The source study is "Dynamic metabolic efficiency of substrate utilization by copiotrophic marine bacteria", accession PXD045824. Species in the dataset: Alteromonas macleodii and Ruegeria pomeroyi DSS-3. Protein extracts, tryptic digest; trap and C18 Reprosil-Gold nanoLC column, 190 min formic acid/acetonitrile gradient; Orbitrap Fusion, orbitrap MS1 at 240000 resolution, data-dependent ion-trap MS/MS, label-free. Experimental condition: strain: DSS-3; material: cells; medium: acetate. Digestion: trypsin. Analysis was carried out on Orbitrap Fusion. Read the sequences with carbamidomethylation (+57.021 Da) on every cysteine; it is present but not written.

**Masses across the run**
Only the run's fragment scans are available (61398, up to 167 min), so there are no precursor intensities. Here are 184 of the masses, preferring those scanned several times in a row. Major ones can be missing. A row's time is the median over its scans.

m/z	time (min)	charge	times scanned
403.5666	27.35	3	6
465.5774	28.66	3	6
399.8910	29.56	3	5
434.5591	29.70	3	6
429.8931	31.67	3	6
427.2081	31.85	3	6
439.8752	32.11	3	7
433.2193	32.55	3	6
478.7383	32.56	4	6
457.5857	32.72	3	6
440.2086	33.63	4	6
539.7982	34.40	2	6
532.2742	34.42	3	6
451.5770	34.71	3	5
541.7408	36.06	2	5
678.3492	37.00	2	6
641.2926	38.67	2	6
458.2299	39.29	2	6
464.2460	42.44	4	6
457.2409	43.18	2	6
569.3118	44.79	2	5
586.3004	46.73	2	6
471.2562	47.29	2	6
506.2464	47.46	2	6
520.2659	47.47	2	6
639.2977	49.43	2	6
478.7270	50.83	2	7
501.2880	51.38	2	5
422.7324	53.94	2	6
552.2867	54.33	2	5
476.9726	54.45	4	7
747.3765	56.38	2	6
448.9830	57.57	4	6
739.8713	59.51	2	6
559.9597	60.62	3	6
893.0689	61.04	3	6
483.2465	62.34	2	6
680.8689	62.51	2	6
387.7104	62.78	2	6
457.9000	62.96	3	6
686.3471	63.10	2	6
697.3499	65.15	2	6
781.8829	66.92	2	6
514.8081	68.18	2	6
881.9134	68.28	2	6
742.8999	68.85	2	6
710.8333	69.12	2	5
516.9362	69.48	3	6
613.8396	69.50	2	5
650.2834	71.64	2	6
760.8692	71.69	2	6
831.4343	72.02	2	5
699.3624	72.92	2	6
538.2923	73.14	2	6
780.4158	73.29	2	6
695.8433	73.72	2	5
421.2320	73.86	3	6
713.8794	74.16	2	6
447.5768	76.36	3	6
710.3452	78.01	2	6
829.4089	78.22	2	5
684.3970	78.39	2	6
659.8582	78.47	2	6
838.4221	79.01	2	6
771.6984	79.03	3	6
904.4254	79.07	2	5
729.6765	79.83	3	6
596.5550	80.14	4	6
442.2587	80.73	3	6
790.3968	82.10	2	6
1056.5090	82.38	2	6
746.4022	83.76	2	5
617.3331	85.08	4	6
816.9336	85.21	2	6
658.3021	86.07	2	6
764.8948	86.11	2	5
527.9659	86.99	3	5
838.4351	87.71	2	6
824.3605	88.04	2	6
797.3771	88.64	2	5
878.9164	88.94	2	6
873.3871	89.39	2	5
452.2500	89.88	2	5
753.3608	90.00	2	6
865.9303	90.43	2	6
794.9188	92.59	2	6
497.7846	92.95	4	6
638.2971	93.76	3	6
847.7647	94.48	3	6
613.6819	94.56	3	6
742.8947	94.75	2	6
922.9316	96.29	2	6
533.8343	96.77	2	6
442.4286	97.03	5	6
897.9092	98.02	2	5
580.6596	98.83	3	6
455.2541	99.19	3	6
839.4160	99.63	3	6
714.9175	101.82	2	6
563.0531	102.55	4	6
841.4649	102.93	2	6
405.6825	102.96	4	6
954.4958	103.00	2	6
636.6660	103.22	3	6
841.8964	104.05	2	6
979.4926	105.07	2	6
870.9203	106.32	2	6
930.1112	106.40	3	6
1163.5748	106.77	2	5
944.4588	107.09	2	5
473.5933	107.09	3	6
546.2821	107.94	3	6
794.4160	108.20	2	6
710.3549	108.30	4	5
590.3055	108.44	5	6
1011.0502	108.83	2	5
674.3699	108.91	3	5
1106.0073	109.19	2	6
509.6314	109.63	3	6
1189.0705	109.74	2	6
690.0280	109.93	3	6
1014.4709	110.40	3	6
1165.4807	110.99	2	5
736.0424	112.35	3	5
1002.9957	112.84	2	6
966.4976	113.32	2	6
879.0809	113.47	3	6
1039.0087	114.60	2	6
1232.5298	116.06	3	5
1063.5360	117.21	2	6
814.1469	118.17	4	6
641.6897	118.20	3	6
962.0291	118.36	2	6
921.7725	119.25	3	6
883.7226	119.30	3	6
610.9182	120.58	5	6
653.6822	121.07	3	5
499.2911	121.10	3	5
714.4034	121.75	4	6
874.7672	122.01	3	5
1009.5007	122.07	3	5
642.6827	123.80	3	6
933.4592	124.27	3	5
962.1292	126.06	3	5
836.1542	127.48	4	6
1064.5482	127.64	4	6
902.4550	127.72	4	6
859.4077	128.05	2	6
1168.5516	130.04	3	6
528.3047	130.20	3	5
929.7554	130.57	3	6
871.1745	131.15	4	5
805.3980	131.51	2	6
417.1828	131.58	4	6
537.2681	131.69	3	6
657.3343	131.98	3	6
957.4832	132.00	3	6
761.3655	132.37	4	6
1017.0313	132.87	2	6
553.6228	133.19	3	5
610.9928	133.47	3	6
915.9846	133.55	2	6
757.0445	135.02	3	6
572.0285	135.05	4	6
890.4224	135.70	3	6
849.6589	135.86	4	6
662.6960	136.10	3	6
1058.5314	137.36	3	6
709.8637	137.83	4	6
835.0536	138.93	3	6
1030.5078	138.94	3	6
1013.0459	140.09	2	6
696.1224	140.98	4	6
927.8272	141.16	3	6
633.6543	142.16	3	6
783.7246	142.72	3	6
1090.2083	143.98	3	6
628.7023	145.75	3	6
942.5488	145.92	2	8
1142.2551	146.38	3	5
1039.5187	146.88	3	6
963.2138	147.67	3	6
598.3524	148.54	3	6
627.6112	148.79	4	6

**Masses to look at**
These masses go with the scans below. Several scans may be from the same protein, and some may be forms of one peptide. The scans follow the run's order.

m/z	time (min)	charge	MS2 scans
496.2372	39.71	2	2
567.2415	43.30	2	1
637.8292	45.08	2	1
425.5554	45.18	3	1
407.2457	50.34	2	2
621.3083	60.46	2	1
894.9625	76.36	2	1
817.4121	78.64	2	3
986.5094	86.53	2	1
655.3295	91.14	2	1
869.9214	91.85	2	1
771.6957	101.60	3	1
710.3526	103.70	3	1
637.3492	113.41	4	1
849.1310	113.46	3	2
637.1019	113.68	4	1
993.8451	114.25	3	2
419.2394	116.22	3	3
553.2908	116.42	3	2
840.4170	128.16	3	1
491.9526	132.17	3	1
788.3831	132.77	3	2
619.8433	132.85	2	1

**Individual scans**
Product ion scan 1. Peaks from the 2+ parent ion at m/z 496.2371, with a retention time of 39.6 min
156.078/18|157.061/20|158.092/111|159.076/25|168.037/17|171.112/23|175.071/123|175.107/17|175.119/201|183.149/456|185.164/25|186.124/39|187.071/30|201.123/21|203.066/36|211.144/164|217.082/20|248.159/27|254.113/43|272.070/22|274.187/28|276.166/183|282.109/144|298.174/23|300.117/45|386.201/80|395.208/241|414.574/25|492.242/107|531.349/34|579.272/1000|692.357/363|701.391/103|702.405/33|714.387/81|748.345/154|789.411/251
Rank 1: DSPISSETR
Match confidence: 0.99
From: Transcriptional regulator, LacI family (SPOA0242, Q5LKY7)
Ions assigned: {"175.119": "y1", "276.166": "y2", "492.242": "y4", "579.272": "y5", "692.357": "y6", "789.411": "y7", "395.208": "y7 2+", "203.066": "b2", "300.117": "b3", "158.092": "y1-NH3", "386.201": "y7-H2O 2+", "282.109": "b3-H2O", "175.071": "a2", "183.149": "internal-PI-CO", "201.123": "internal-IS", "211.144": "internal-PI", "217.082": "internal-SE", "298.174": "internal-SPI"}

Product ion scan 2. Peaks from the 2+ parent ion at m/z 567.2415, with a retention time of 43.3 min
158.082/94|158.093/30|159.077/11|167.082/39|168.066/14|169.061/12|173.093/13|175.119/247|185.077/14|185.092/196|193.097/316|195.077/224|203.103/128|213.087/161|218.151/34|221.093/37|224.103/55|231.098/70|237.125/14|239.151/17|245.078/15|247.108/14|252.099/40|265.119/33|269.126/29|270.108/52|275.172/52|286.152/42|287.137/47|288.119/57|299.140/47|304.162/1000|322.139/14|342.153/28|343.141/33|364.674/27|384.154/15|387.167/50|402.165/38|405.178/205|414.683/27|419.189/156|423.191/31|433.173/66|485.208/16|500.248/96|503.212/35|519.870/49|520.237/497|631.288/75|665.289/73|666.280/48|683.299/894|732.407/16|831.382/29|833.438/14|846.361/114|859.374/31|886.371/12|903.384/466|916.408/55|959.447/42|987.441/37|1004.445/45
Rank 1: ETGYYTDER
Match confidence: 0.99
From: Transcriptional regulator, LuxR family (SPO1012, Q5LUP1)
Ions assigned: {"175.119": "y1", "304.162": "y2", "419.189": "y3", "520.237": "y4", "683.299": "y5", "342.153": "y5 2+", "846.361": "y6", "903.384": "y7", "231.098": "b2", "288.119": "b3", "158.093": "y1-NH3", "286.152": "y2-H2O", "287.137": "y2-NH3", "402.165": "y3-NH3", "503.212": "y4-NH3", "665.289": "y5-H2O", "666.280": "y5-NH3", "414.683": "y6-H2O 2+", "213.087": "b2-H2O", "270.108": "b3-H2O", "433.173": "b4-H2O", "203.103": "a2", "159.077": "internal-TG", "193.097": "internal-GY-CO", "221.093": "internal-GY", "237.125": "internal-YT-CO", "245.078": "internal-DE", "247.108": "internal-YT-H2O", "265.119": "internal-YT", "322.139": "internal-TGY", "384.154": "internal-GYY"}
Likely interfering peptide: VREDMPMGAK, charge 2, m/z 567.27; its peaks: y2 218.151, y3 275.172, b4 500.248, b5 631.288, b8 916.408, b9 987.441

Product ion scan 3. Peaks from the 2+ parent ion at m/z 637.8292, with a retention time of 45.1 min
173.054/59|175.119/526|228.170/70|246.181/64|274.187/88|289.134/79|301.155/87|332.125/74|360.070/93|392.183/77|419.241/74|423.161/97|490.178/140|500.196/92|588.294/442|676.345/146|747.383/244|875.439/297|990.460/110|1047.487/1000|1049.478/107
Rank 1: VKGDQAGAEIMR
Match confidence: 0.99
From: L-aspartate oxidase (SPO3244, Q5LNG1)
Ions assigned: {"175.119": "y1", "419.241": "y3", "676.345": "y6", "747.383": "y7", "875.439": "y8", "990.460": "y9", "1047.487": "y10", "588.294": "y11 2+", "228.170": "b2", "289.134": "y2-NH3", "173.054": "internal-GD"}

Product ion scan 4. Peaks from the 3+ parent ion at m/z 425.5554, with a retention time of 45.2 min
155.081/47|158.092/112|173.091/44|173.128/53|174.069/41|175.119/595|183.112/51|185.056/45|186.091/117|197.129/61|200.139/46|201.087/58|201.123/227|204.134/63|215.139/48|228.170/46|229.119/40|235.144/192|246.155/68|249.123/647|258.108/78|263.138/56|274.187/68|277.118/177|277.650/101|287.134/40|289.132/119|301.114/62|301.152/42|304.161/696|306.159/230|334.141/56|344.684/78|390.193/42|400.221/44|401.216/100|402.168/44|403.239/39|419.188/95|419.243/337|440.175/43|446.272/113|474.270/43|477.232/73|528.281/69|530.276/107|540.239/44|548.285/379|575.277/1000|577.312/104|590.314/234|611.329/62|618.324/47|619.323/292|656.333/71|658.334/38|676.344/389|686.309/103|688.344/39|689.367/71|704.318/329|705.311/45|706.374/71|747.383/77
The same neutral mass as scan 3, at another charge and at about the same time. Shared peaks include that scan's b2, y1, y3, y6 and y7.
Rank 1: VKGDQAGAEIMR
Match confidence: 0.99
From: L-aspartate oxidase (SPO3244, Q5LNG1)
Ions assigned: {"175.119": "y1", "306.159": "y2", "419.243": "y3", "548.285": "y4", "619.323": "y5", "676.344": "y6", "747.383": "y7", "228.170": "b2", "400.221": "b4", "528.281": "b5", "656.333": "b7", "158.092": "y1-NH3", "289.132": "y2-NH3", "530.276": "y4-H2O", "658.334": "y6-H2O", "258.108": "internal-GAE", "301.114": "internal-GDQ", "301.152": "internal-KGD"}

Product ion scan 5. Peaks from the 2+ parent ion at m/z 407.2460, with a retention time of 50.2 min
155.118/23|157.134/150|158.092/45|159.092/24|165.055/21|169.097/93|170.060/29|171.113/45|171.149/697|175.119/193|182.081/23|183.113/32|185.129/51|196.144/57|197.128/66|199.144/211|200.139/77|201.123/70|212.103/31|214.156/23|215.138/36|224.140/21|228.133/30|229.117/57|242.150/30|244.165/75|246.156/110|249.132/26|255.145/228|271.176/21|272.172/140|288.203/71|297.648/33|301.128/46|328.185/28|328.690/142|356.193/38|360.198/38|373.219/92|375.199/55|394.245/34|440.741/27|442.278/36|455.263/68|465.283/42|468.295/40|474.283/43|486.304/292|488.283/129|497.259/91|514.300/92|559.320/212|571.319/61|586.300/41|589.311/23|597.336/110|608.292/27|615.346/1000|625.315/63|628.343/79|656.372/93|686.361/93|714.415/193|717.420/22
Rank 1: VVELTPR
Match confidence: 0.99
From: Transcriptional regulator, LuxR family (SPO1012, Q5LUP1)
Ions assigned: {"175.119": "y1", "272.172": "y2", "373.219": "y3", "486.304": "y4", "615.346": "y5", "714.415": "y6", "199.144": "b2", "328.185": "b3", "158.092": "y1-NH3", "255.145": "y2-NH3", "356.193": "y3-NH3", "468.295": "y4-H2O", "597.336": "y5-H2O", "171.149": "a2", "197.128": "internal-LT-H2O", "201.123": "internal-VE-CO", "215.138": "internal-LT", "229.117": "internal-VE"}

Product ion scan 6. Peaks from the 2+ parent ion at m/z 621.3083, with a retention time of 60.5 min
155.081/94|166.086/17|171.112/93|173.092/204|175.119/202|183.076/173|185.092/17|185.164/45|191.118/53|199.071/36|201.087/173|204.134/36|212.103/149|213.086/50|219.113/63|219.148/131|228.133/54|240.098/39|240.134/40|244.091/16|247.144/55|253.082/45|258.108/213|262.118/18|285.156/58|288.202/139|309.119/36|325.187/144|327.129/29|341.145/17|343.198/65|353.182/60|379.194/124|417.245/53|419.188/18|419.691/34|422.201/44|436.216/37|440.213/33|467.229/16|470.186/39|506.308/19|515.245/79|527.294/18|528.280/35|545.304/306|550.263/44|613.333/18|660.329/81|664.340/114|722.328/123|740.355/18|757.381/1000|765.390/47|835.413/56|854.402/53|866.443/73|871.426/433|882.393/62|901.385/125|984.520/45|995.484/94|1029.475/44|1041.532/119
Rank 1: EAGLNPDQEIR
Match confidence: 0.99
From: Transcriptional regulator, LacI family (SPOA0242, Q5LKY7)
Ions assigned: {"175.119": "y1", "288.202": "y2", "417.245": "y3", "545.304": "y4", "660.329": "y5", "757.381": "y6", "379.194": "y6 2+", "871.426": "y7", "436.216": "y7 2+", "1041.532": "y9", "201.087": "b2", "258.108": "b3", "527.294": "y4-H2O", "528.280": "y4-NH3", "740.355": "y6-NH3", "854.402": "y7-NH3", "183.076": "b2-H2O", "240.098": "b3-H2O", "353.182": "b4-H2O", "173.092": "a2", "171.112": "internal-GL", "185.092": "internal-PD-CO", "212.103": "internal-NP", "213.086": "internal-PD", "228.133": "internal-LN", "244.091": "internal-DQ", "285.156": "internal-GLN", "325.187": "internal-LNP", "327.129": "internal-NPD", "341.145": "internal-PDQ", "440.213": "internal-LNPD", "470.186": "internal-PDQE"}

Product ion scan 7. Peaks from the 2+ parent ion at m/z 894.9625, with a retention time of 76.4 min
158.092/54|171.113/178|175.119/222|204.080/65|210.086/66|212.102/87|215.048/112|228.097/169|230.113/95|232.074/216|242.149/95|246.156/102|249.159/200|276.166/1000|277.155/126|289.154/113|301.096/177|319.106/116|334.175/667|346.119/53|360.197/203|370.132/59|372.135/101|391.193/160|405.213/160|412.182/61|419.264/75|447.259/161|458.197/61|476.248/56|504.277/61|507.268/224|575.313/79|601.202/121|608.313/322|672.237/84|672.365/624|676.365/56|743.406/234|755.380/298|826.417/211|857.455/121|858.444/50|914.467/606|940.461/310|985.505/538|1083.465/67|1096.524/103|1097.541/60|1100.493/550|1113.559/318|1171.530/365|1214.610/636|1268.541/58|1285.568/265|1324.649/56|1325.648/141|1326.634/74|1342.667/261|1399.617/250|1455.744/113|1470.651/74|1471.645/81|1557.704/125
Rank 1: AVYLQTQAGNAPALDTR
Match confidence: 0.99
From: L-aspartate oxidase (SPO3244, Q5LNG1)
Ions assigned: {"175.119": "y1", "276.166": "y2", "391.193": "y3", "504.277": "y4", "672.365": "y6", "743.406": "y7", "914.467": "y9", "985.505": "y10", "1113.559": "y11", "1342.667": "y13", "1455.744": "y14", "171.113": "b2", "334.175": "b3", "447.259": "b4", "575.313": "b5", "676.365": "b6", "1214.610": "b12", "158.092": "y1-NH3", "1324.649": "y13-H2O", "1325.648": "y13-NH3", "419.264": "a4", "212.102": "internal-QT-H2O", "230.113": "internal-QT", "242.149": "internal-LQ", "249.159": "internal-YL-CO", "277.155": "internal-YL", "405.213": "internal-YLQ"}
Likely interfering peptide: ACSANNACNAFTFNAR, charge 2, m/z 894.88; its peaks: b2 232.074, y2 246.156, b3 319.106, y3 360.197, y4 507.268, y5 608.313, y6 755.380, y7 826.417, y8 940.461, y9 1100.493, y10 1171.530, y11 1285.568, y12 1399.617, y13 1470.651

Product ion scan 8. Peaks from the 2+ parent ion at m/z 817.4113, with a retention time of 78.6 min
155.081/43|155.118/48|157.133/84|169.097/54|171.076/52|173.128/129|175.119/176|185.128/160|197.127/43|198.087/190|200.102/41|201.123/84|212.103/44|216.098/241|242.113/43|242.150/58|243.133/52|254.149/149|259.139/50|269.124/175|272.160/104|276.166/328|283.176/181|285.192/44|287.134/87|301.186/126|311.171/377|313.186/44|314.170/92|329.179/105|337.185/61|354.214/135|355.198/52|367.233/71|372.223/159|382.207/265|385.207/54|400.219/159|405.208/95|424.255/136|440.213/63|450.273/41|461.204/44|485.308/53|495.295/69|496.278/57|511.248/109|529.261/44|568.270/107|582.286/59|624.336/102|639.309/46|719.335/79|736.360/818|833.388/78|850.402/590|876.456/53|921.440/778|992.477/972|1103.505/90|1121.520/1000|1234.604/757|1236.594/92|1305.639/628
Rank 1: GASIALEAANPAYETR
Match confidence: 0.99
From: LexA repressor (lexA, Q5LRH4)
Ions assigned: {"175.119": "y1", "276.166": "y2", "405.208": "y3", "568.270": "y4", "639.309": "y5", "736.360": "y6", "850.402": "y7", "921.440": "y8", "992.477": "y9", "1121.520": "y10", "1234.604": "y11", "1305.639": "y12", "216.098": "b3", "329.179": "b4", "400.219": "b5", "259.139": "y2-NH3", "719.335": "y6-NH3", "1103.505": "y10-H2O", "198.087": "b3-H2O", "311.171": "b4-H2O", "382.207": "b5-H2O", "495.295": "b6-H2O", "624.336": "b7-H2O", "301.186": "a4", "372.223": "a5", "157.133": "internal-IA-CO", "169.097": "internal-PA", "173.128": "internal-SI-CO", "185.128": "internal-IA", "201.123": "internal-SI", "212.103": "internal-NP", "243.133": "internal-LE", "254.149": "internal-ASI-H2O", "272.160": "internal-ASI", "314.170": "internal-ALE", "385.207": "internal-ALEA", "461.204": "internal-PAYE"}

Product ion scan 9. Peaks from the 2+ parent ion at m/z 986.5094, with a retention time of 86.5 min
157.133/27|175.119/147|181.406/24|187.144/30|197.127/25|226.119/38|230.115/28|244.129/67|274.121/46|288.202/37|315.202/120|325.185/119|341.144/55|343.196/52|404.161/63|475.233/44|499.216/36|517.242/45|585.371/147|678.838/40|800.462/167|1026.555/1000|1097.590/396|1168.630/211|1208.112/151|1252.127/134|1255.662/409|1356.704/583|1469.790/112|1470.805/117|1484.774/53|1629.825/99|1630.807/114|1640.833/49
Rank 1: VSGVCLTSAAPEGSAPVTLR
Match confidence: 0.99
From: L-aspartate oxidase (SPO3244, Q5LNG1)
Ions assigned: {"175.119": "y1", "288.202": "y2", "585.371": "y5", "800.462": "y8", "1026.555": "y10", "1097.590": "y11", "1168.630": "y12", "1255.662": "y13", "1356.704": "y14", "1469.790": "y15", "1629.825": "y16", "244.129": "b3", "343.196": "b4", "226.119": "b3-H2O", "325.185": "b4-H2O", "315.202": "a4", "197.127": "internal-PV", "230.115": "internal-SAA", "274.121": "internal-CL", "404.161": "internal-SGVC", "1470.805": "y15 isotope"}

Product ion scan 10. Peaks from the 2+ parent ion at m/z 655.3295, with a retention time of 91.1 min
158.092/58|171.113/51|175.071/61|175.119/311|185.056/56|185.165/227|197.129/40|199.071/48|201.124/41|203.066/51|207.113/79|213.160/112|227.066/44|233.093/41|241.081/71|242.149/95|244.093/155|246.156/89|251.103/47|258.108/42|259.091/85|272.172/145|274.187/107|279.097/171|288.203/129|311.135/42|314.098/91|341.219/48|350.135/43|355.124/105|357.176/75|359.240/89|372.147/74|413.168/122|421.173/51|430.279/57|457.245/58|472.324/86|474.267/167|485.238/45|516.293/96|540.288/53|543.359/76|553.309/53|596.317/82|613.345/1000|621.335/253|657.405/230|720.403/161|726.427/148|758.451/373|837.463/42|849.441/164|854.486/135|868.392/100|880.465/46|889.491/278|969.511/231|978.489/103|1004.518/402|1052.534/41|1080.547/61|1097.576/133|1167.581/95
Rank 1: AAYDMTNALLAR
Match confidence: 0.99
From: Transcriptional regulator, LacI family (SPOA0242, Q5LKY7)
Ions assigned: {"175.119": "y1", "246.156": "y2", "359.240": "y3", "472.324": "y4", "543.359": "y5", "657.405": "y6", "758.451": "y7", "889.491": "y8", "1004.518": "y9", "1167.581": "y10", "421.173": "b4", "158.092": "y1-NH3", "350.135": "internal-AYD"}
Likely interfering peptide: VLQDQLPPFPR, charge 2, m/z 655.37; its peaks: b2 213.160, y2 272.172, b3 341.219, y4 516.293, y5 613.345, y6 726.427, y7 854.486, y8 969.511, y9 1097.576

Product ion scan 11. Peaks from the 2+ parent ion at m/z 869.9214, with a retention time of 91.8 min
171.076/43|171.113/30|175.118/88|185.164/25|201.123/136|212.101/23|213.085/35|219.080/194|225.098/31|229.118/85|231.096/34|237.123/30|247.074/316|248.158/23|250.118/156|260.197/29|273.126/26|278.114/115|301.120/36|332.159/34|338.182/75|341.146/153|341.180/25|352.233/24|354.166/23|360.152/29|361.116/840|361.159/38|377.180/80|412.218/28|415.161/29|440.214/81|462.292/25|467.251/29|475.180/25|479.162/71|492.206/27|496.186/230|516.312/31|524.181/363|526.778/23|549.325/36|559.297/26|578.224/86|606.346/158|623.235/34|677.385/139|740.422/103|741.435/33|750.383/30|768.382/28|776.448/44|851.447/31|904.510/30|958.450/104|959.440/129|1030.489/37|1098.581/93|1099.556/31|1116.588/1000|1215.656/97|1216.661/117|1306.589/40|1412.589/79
Rank 1: DMNYVPDQVAGSLTTK
Match confidence: 0.99
From: Transcriptional regulator, LacI family (SPOA0242, Q5LKY7)
Ions assigned: {"248.158": "y2", "462.292": "y4", "549.325": "y5", "606.346": "y6", "677.385": "y7", "776.448": "y8", "904.510": "y9", "1116.588": "y11", "1215.656": "y12", "247.074": "b2", "361.116": "b3", "524.181": "b4", "1098.581": "y11-H2O", "1099.556": "y11-NH3", "219.080": "a2", "496.186": "a4", "171.113": "internal-VA", "201.123": "internal-SL", "213.085": "internal-PD", "250.118": "internal-NY-CO", "278.114": "internal-NY", "341.146": "internal-PDQ", "377.180": "internal-NYV", "440.214": "internal-VPDQ", "1216.661": "y12 isotope"}

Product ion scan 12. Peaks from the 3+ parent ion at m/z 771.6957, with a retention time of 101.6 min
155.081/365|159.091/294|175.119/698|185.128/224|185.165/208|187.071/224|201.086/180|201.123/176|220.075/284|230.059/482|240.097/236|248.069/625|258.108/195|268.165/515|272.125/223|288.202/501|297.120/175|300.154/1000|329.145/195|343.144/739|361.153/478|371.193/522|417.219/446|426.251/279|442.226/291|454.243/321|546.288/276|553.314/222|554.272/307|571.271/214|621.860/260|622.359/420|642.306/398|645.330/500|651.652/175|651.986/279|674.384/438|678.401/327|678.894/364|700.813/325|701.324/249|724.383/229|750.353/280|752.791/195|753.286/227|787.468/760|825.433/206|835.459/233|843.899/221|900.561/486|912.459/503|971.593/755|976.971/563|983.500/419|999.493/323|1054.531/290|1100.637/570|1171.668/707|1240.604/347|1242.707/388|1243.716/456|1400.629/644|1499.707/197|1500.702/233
Rank 1: CSLPGLWVCGEAASTGLHGANR
Match confidence: 0.90
From: L-aspartate oxidase (SPO3244, Q5LNG1)
Ions assigned: {"175.119": "y1", "417.219": "y4", "554.272": "y5", "724.383": "y7", "825.433": "y8", "912.459": "y9", "983.500": "y10", "1054.531": "y11", "1240.604": "y13", "1400.629": "y14", "700.813": "y14 2+", "1499.707": "y15", "750.353": "y15 2+", "976.971": "y19 2+", "651.652": "y19 3+", "248.069": "b2", "361.153": "b3", "230.059": "b2-H2O", "343.144": "b3-H2O", "220.075": "a2", "240.097": "internal-GEA-H2O", "258.108": "internal-GEA", "268.165": "internal-LPG", "272.125": "internal-EAA", "329.145": "internal-GEAA", "454.243": "internal-PGLW", "553.314": "internal-PGLWV", "159.091": "Imm-W", "651.986": "y19 3+ isotope", "1500.702": "y15 isotope"}

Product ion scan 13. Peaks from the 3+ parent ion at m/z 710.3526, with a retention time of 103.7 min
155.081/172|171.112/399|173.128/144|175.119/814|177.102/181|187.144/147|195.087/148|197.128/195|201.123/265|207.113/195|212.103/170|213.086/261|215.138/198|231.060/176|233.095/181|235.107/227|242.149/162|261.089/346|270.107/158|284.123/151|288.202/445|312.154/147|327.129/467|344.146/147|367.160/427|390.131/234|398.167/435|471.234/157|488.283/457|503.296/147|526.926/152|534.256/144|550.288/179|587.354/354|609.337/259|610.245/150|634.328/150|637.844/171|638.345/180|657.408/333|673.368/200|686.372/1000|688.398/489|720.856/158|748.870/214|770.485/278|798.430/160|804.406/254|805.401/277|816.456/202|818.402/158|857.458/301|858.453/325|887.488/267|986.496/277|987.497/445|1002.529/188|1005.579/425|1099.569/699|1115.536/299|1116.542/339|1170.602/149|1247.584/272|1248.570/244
Rank 1: VDISFAPGGDAPDAQTVAELR
Match confidence: 0.99
From: L-aspartate oxidase (SPO3244, Q5LNG1)
Ions assigned: {"175.119": "y1", "288.202": "y2", "488.283": "y4", "587.354": "y5", "688.398": "y6", "816.456": "y7", "887.488": "y8", "1002.529": "y9", "1099.569": "y10", "550.288": "y10 2+", "1170.602": "y11", "748.870": "y15 2+", "634.328": "y12-H2O 2+", "212.103": "internal-PGG", "284.123": "internal-DAP", "327.129": "internal-PGGD", "398.167": "internal-PGGDA"}

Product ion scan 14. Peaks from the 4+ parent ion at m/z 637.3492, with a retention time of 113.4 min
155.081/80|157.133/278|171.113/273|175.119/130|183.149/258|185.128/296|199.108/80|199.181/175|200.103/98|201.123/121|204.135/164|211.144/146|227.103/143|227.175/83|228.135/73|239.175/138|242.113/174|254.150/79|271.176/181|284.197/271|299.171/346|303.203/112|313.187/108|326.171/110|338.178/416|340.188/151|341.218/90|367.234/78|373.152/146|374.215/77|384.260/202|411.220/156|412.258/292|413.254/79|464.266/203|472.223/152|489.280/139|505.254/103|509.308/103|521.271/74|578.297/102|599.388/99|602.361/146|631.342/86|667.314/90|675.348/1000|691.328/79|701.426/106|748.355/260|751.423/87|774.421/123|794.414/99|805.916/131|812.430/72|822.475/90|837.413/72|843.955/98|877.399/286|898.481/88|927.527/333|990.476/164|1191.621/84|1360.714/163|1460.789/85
Rank 1: IAAGVPIEAISQVSHQVAVPGSMVGK as its M+1 isotope
Match confidence: 0.98
From: LexA repressor (lexA, Q5LRH4)
Ions assigned: {"204.135": "y2", "303.203": "y3", "521.271": "y5", "578.297": "y6", "675.348": "y7", "338.178": "y7 2+", "774.421": "y8", "805.916": "y16 2+", "185.128": "b2", "313.187": "b4", "412.258": "b5", "509.308": "b6", "822.475": "b9", "1191.621": "y12-H2O", "157.133": "a2", "384.260": "a5", "200.103": "internal-AAG", "228.135": "internal-AGV", "242.113": "internal-PGS", "254.150": "internal-GVP", "299.171": "internal-QVA", "340.188": "internal-PIE", "367.234": "internal-GVPI", "373.152": "internal-PGSM", "472.223": "internal-PGSMV"}

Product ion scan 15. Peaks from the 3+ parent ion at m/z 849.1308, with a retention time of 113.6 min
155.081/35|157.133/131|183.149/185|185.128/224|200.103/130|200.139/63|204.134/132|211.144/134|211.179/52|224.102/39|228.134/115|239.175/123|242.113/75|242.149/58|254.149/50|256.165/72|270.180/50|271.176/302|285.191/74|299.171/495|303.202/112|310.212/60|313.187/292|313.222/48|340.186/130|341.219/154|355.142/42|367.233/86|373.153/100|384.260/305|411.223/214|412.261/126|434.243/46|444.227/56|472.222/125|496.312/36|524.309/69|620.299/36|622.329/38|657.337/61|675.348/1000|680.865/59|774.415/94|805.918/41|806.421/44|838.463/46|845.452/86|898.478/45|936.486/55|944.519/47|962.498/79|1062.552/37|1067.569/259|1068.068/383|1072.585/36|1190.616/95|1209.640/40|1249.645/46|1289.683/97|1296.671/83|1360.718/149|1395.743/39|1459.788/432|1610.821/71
Rank 1: IAAGVPIEAISQVSHQVAVPGSMVGK
Match confidence: 0.99
From: LexA repressor (lexA, Q5LRH4)
Ions assigned: {"204.134": "y2", "303.202": "y3", "434.243": "y4", "675.348": "y7", "774.415": "y8", "845.452": "y9", "944.519": "y10", "1072.585": "y11", "1209.640": "y12", "1296.671": "y13", "1395.743": "y14", "1610.821": "y16", "805.918": "y16 2+", "962.498": "y19 2+", "1067.569": "y21 2+", "185.128": "b2", "256.165": "b3", "313.187": "b4", "285.191": "y3-H2O", "657.337": "y7-H2O", "157.133": "a2", "200.103": "internal-AAG", "224.102": "internal-PGS-H2O", "228.134": "internal-AGV", "242.113": "internal-PGS", "254.149": "internal-GVP", "270.180": "internal-VAV", "299.171": "internal-QVA", "310.212": "internal-VPI", "340.186": "internal-PIE", "367.233": "internal-GVPI", "373.153": "internal-PGSM", "411.223": "internal-PIEA", "472.222": "internal-PGSMV", "524.309": "internal-PIEAI", "806.421": "y16 2+ isotope", "1068.068": "y21 2+ isotope"}

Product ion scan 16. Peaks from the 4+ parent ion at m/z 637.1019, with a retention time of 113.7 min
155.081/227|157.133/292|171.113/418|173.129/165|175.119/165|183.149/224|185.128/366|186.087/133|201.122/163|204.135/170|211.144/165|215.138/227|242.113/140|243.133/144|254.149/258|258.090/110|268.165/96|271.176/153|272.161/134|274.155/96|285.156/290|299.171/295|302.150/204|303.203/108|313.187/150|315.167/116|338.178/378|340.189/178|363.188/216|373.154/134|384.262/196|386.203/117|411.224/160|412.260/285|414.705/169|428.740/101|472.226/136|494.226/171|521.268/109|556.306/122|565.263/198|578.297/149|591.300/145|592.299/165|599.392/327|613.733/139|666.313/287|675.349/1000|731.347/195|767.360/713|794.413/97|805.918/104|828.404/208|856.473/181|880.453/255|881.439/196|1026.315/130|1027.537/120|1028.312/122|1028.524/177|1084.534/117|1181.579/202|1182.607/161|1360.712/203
Same neutral mass as scan 15, in a different charge state and at about the same time. The peaks in common include that scan's b2, b4, y2, y3, y7 and y16 2+.
Rank 1: IAAGVPIEAISQVSHQVAVPGSMVGK
Match confidence: 0.90
From: LexA repressor (lexA, Q5LRH4)
Ions assigned: {"204.135": "y2", "303.203": "y3", "578.297": "y6", "675.349": "y7", "338.178": "y7 2+", "805.918": "y16 2+", "185.128": "b2", "313.187": "b4", "412.260": "b5", "157.133": "a2", "384.262": "a5", "242.113": "internal-PGS", "254.149": "internal-GVP", "268.165": "internal-AVP", "299.171": "internal-QVA", "315.167": "internal-SQV", "340.189": "internal-PIE", "373.154": "internal-PGSM", "411.224": "internal-PIEA", "472.226": "internal-PGSMV"}
Likely interfering peptide: GITVNAVAPGFITTAMTDK, charge 3, m/z 636.34; its peaks: b2 171.113, b3 272.161, y3 363.188, y4 494.226, b6 556.306, y5 565.263, y6 666.313, y7 767.360, y10 1084.534, y11 1181.579

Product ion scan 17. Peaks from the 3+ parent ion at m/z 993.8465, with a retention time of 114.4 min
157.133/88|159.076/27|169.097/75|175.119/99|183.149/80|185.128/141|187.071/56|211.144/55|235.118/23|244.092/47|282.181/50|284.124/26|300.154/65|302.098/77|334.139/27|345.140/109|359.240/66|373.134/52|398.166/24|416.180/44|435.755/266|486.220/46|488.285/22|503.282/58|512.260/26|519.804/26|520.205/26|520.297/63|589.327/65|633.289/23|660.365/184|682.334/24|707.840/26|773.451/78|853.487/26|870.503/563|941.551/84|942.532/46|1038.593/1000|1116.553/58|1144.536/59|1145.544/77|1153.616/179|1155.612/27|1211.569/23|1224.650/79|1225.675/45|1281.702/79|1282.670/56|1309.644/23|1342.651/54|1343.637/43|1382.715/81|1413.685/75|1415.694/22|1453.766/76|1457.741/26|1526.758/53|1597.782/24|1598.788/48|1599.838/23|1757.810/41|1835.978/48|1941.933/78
Rank 1: IADGEFVQFHPTAIATGADPAPLATEALR
Match confidence: 0.99
From: L-aspartate oxidase (SPO3244, Q5LNG1)
Ions assigned: {"175.119": "y1", "359.240": "y3", "488.285": "y4", "589.327": "y5", "660.365": "y6", "773.451": "y7", "870.503": "y8", "435.755": "y8 2+", "941.551": "y9", "1038.593": "y10", "519.804": "y10 2+", "1153.616": "y11", "1224.650": "y12", "1281.702": "y13", "1382.715": "y14", "1453.766": "y15", "1835.978": "y19", "185.128": "b2", "300.154": "b3", "486.220": "b5", "633.289": "b6", "1144.536": "b10", "1342.651": "b12", "1413.685": "b13", "1526.758": "b14", "1597.782": "b15", "1941.933": "b19", "853.487": "y8-NH3", "157.133": "a2", "1116.553": "a10", "159.076": "internal-TG", "169.097": "internal-PA", "183.149": "internal-PL-CO", "187.071": "internal-AD", "211.144": "internal-PL", "235.118": "internal-HP", "244.092": "internal-ADG", "282.181": "internal-APL", "284.124": "internal-ADP", "302.098": "internal-DGE", "334.139": "internal-GEF", "345.140": "internal-TGAD", "373.134": "internal-ADGE", "512.260": "internal-VQFH", "1145.544": "b10 isotope"}

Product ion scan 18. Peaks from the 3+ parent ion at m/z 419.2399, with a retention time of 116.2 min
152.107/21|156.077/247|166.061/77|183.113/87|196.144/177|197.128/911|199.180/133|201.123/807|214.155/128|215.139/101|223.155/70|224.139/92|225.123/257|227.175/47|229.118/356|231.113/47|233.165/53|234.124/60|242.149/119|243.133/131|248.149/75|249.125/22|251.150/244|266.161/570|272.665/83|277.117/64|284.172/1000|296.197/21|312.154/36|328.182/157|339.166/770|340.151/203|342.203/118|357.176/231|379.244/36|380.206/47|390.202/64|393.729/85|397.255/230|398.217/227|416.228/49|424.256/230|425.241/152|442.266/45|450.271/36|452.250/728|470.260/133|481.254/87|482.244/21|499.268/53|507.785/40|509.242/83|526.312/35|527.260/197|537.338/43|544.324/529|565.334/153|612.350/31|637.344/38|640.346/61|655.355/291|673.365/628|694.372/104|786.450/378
Rank 1: QLDLLEFIHK
Match confidence: 0.99
From: LexA repressor (lexA, Q5LRH4)
Ions assigned: {"284.172": "y2", "397.255": "y3", "544.324": "y4", "272.665": "y4 2+", "673.365": "y5", "786.450": "y6", "393.729": "y6 2+", "450.271": "y7 2+", "507.785": "y8 2+", "242.149": "b2", "357.176": "b3", "470.260": "b4", "266.161": "y2-H2O", "379.244": "y3-H2O", "526.312": "y4-H2O", "655.355": "y5-H2O", "328.182": "y5-H2O 2+", "499.268": "y8-NH3 2+", "224.139": "b2-H2O", "225.123": "b2-NH3", "339.166": "b3-H2O", "340.151": "b3-NH3", "452.250": "b4-H2O", "565.334": "b5-H2O", "694.372": "b6-H2O", "214.155": "a2", "442.266": "a4", "199.180": "internal-LL-CO", "201.123": "internal-LD-CO", "215.139": "internal-LE-CO", "223.155": "internal-IH-CO", "227.175": "internal-LL", "229.118": "internal-LD", "243.133": "internal-LE", "249.125": "internal-EF-CO", "251.150": "internal-IH", "277.117": "internal-EF", "342.203": "internal-LDL", "390.202": "internal-LEF", "398.217": "internal-FIH", "527.260": "internal-EFIH"}

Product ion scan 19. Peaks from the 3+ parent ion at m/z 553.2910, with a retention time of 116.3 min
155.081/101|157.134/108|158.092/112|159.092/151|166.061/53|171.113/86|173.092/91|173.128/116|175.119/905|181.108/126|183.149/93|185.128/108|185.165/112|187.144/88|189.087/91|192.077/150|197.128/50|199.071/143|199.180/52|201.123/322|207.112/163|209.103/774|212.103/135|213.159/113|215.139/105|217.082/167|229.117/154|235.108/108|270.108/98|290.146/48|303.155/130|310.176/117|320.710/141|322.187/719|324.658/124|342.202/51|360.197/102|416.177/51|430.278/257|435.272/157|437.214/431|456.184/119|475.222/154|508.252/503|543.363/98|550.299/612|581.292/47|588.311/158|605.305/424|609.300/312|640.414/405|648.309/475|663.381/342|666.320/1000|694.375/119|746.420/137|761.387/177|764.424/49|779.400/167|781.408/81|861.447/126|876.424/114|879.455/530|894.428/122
Rank 1: AHILDLTDLGTAFDR
Match confidence: 0.99
From: L-aspartate oxidase (SPO3244, Q5LNG1)
Ions assigned: {"175.119": "y1", "290.146": "y2", "437.214": "y3", "508.252": "y4", "609.300": "y5", "666.320": "y6", "779.400": "y7", "894.428": "y8", "209.103": "b2", "322.187": "b3", "435.272": "b4", "550.299": "b5", "663.381": "b6", "764.424": "b7", "879.455": "b8", "158.092": "y1-NH3", "648.309": "y6-H2O", "324.658": "y6-H2O 2+", "761.387": "y7-H2O", "876.424": "y8-H2O", "746.420": "b7-H2O", "861.447": "b8-H2O", "181.108": "a2", "155.081": "internal-TA-H2O", "171.113": "internal-LG", "173.092": "internal-TA", "187.144": "internal-LT-CO", "197.128": "internal-LT-H2O", "201.123": "internal-LD-CO", "215.139": "internal-LT", "229.117": "internal-LD", "342.202": "internal-ILD"}
Likely interfering peptide: DTAAGIEMDLPLGVVR, charge 3, m/z 552.96; its peaks: b2 217.082, b5 416.177, y4 430.278, y5 543.363, y6 640.414

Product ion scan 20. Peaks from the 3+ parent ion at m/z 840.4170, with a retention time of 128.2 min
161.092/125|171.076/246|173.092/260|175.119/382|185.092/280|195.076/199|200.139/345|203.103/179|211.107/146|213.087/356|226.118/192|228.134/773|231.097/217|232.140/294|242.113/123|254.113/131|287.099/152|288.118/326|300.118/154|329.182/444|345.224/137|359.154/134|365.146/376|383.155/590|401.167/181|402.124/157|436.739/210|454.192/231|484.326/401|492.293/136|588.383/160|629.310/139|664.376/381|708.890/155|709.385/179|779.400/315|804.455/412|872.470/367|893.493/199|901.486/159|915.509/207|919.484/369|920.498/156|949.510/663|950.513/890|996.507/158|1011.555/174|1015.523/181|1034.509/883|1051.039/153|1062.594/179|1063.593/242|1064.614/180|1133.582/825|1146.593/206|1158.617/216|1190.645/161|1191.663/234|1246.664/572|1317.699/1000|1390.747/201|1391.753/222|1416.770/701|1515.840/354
Rank 1: ETSTADNGDIVVALVDDSEATLKR
Match confidence: 0.99
From: LexA repressor (lexA, Q5LRH4)
Ions assigned: {"175.119": "y1", "588.383": "y5", "804.455": "y7", "919.484": "y8", "1034.509": "y9", "1133.582": "y10", "1246.664": "y11", "1317.699": "y12", "1416.770": "y13", "708.890": "y13 2+", "1515.840": "y14", "872.470": "y16 2+", "1015.523": "y19 2+", "1051.039": "y20 2+", "231.097": "b2", "200.139": "y3-NH3 2+", "213.087": "b2-H2O", "300.118": "b3-H2O", "401.167": "b4-H2O", "203.103": "a2", "173.092": "internal-TA", "287.099": "internal-DNG", "288.118": "internal-TAD", "402.124": "internal-DNGD", "709.385": "y13 2+ isotope"}

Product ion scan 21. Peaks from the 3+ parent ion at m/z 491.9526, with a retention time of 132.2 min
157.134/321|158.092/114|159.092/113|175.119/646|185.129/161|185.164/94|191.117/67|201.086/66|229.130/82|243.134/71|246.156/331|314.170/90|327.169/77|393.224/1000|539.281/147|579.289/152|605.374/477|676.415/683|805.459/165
Rank 1: LASNGLLEALVFAR
Match confidence: 0.99
From: L-aspartate oxidase (SPO3244, Q5LNG1)
Ions assigned: {"175.119": "y1", "246.156": "y2", "393.224": "y3", "605.374": "y5", "676.415": "y6", "805.459": "y7", "185.129": "b2", "158.092": "y1-NH3", "229.130": "y2-NH3", "539.281": "b6-NH3", "157.134": "a2", "201.086": "internal-EA", "243.134": "internal-LE", "314.170": "internal-LEA"}

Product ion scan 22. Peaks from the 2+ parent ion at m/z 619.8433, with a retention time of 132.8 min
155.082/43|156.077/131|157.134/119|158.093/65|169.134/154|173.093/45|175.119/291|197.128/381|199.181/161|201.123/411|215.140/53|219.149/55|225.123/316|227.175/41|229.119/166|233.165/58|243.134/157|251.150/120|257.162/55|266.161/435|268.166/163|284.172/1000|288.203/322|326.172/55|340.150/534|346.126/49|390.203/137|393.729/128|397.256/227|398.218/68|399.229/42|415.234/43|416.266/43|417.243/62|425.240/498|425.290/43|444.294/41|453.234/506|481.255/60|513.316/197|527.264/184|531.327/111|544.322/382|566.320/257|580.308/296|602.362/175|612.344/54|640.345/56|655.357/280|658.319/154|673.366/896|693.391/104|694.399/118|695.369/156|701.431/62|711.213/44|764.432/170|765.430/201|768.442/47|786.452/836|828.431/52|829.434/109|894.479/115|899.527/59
Relative to scan 18, this peptide measures about 17.03 Da lighter. Recurring here: scan 18's y2, y3, y4, y5, y6 and y6 2+. Shifted by that mass: scan 18's b2 to 225.123, b3 to 340.150, b4 to 453.234.
Rank 1: (pyro)-QLDLLEFIHK
Match confidence: 0.99
From: LexA repressor (lexA, Q5LRH4)
Ions assigned: {"284.172": "y2", "397.256": "y3", "544.322": "y4", "673.366": "y5", "786.452": "y6", "393.729": "y6 2+", "899.527": "y7", "225.123": "b2", "340.150": "b3", "453.234": "b4", "566.320": "b5", "266.161": "y2-H2O", "655.357": "y5-H2O", "768.442": "y6-H2O", "197.128": "a2", "425.240": "a4", "199.181": "internal-LL-CO", "201.123": "internal-LD-CO", "215.140": "internal-LE-CO", "227.175": "internal-LL", "229.119": "internal-LD", "243.134": "internal-LE", "251.150": "internal-IH", "390.203": "internal-LEF", "398.218": "internal-FIH", "527.264": "internal-EFIH"}
Likely interfering peptide: FVEAGKLDGAAAITEDALVASGLVR, charge 4, m/z 619.09; its peaks: y1 175.119, y4 444.294, y5 531.327, y6 602.362, y7 701.431

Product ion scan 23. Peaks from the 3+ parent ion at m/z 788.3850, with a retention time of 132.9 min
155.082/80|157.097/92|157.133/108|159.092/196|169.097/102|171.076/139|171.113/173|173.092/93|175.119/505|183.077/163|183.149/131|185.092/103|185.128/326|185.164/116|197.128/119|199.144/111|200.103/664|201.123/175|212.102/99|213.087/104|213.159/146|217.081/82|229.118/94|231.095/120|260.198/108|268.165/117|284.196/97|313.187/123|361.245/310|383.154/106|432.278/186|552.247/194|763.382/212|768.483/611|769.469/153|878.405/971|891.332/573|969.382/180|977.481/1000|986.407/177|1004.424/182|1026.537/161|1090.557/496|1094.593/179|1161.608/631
Against scan 20, the neutral mass is about 156.10 Da lighter. Recurring here: scan 20's b2. Moved by the same mass: that scan's y5 to 432.278 (y4 here), y8 to 763.382 (y7 here), y9 to 878.405 (y8 here), y10 to 977.481 (y9 here), y11 to 1090.557 (y10 here).
Rank 1: ETSTADNGDIVVALVDDSEATLK
Match confidence: 0.99
From: LexA repressor (lexA, Q5LRH4)
Ions assigned: {"260.198": "y2", "361.245": "y3", "432.278": "y4", "763.382": "y7", "878.405": "y8", "977.481": "y9", "1090.557": "y10", "1161.608": "y11", "231.095": "b2", "891.332": "b9", "1004.424": "b10", "213.087": "b2-H2O", "986.407": "b10-H2O", "155.082": "internal-TA-H2O", "157.133": "internal-AL-CO", "171.113": "internal-VA", "173.092": "internal-TA", "185.128": "internal-AL", "185.164": "internal-IV-CO", "199.144": "internal-VV", "201.123": "internal-DI-CO", "213.159": "internal-IV", "217.081": "internal-SE", "229.118": "internal-DI", "284.196": "internal-VAL"}

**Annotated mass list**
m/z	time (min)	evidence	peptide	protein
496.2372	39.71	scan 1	DSPISSETR	Transcriptional regulator, LacI family (Q5LKY7)
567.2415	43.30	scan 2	ETGYYTDER	Transcriptional regulator, LuxR family (Q5LUP1)
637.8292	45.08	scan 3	VKGDQAGAEIMR	L-aspartate oxidase (Q5LNG1)
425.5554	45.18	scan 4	VKGDQAGAEIMR	L-aspartate oxidase (Q5LNG1)
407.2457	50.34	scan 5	VVELTPR	Transcriptional regulator, LuxR family (Q5LUP1)
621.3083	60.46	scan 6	EAGLNPDQEIR	Transcriptional regulator, LacI family (Q5LKY7)
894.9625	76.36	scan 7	AVYLQTQAGNAPALDTR	L-aspartate oxidase (Q5LNG1)
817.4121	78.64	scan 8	GASIALEAANPAYETR	lexA
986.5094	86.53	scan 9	VSGVCLTSAAPEGSAPVTLR	L-aspartate oxidase (Q5LNG1)
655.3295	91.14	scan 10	AAYDMTNALLAR	Transcriptional regulator, LacI family (Q5LKY7)
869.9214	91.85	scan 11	DMNYVPDQVAGSLTTK	Transcriptional regulator, LacI family (Q5LKY7)
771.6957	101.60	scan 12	CSLPGLWVCGEAASTGLHGANR	L-aspartate oxidase (Q5LNG1)
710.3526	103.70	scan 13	VDISFAPGGDAPDAQTVAELR	L-aspartate oxidase (Q5LNG1)
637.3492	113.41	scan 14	IAAGVPIEAISQVSHQVAVPGSMVGK as its M+1 isotope	lexA
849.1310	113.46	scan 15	IAAGVPIEAISQVSHQVAVPGSMVGK	lexA
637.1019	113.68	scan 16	IAAGVPIEAISQVSHQVAVPGSMVGK	lexA
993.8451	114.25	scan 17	IADGEFVQFHPTAIATGADPAPLATEALR	L-aspartate oxidase (Q5LNG1)
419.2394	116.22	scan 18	QLDLLEFIHK	lexA
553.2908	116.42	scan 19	AHILDLTDLGTAFDR	L-aspartate oxidase (Q5LNG1)
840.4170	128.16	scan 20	ETSTADNGDIVVALVDDSEATLKR	lexA
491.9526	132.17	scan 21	LASNGLLEALVFAR	L-aspartate oxidase (Q5LNG1)
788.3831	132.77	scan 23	ETSTADNGDIVVALVDDSEATLK	lexA
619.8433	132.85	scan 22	(pyro)-QLDLLEFIHK	lexA

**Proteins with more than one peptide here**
- Scans 1, 6, 10 and 11: 4 peptides of Transcriptional regulator, LacI family (SPOA0242, Q5LKY7). These scans cover residues 34-42, 51-66, 172-183 and 214-224 of its 346 residues.
- Scans 2 and 5: 2 peptides of Transcriptional regulator, LuxR family (SPO1012, Q5LUP1). These scans cover residues 67-75 and 116-122 of its 178 residues.
- Scans 3, 4, 7, 9, 12, 13, 17, 19 and 21: 8 peptides of L-aspartate oxidase (SPO3244, Q5LNG1). These scans cover residues 90-104, 126-137, 167-186, 225-253, 286-302, 353-388 and 406-426 of its 516 residues.
- Scans 8, 14, 15, 16, 18, 20, 22 and 23: 5 peptides of LexA repressor (lexA, Q5LRH4). These scans cover residues 6-15, 115-140, 168-191 and 196-211 of its 231 residues.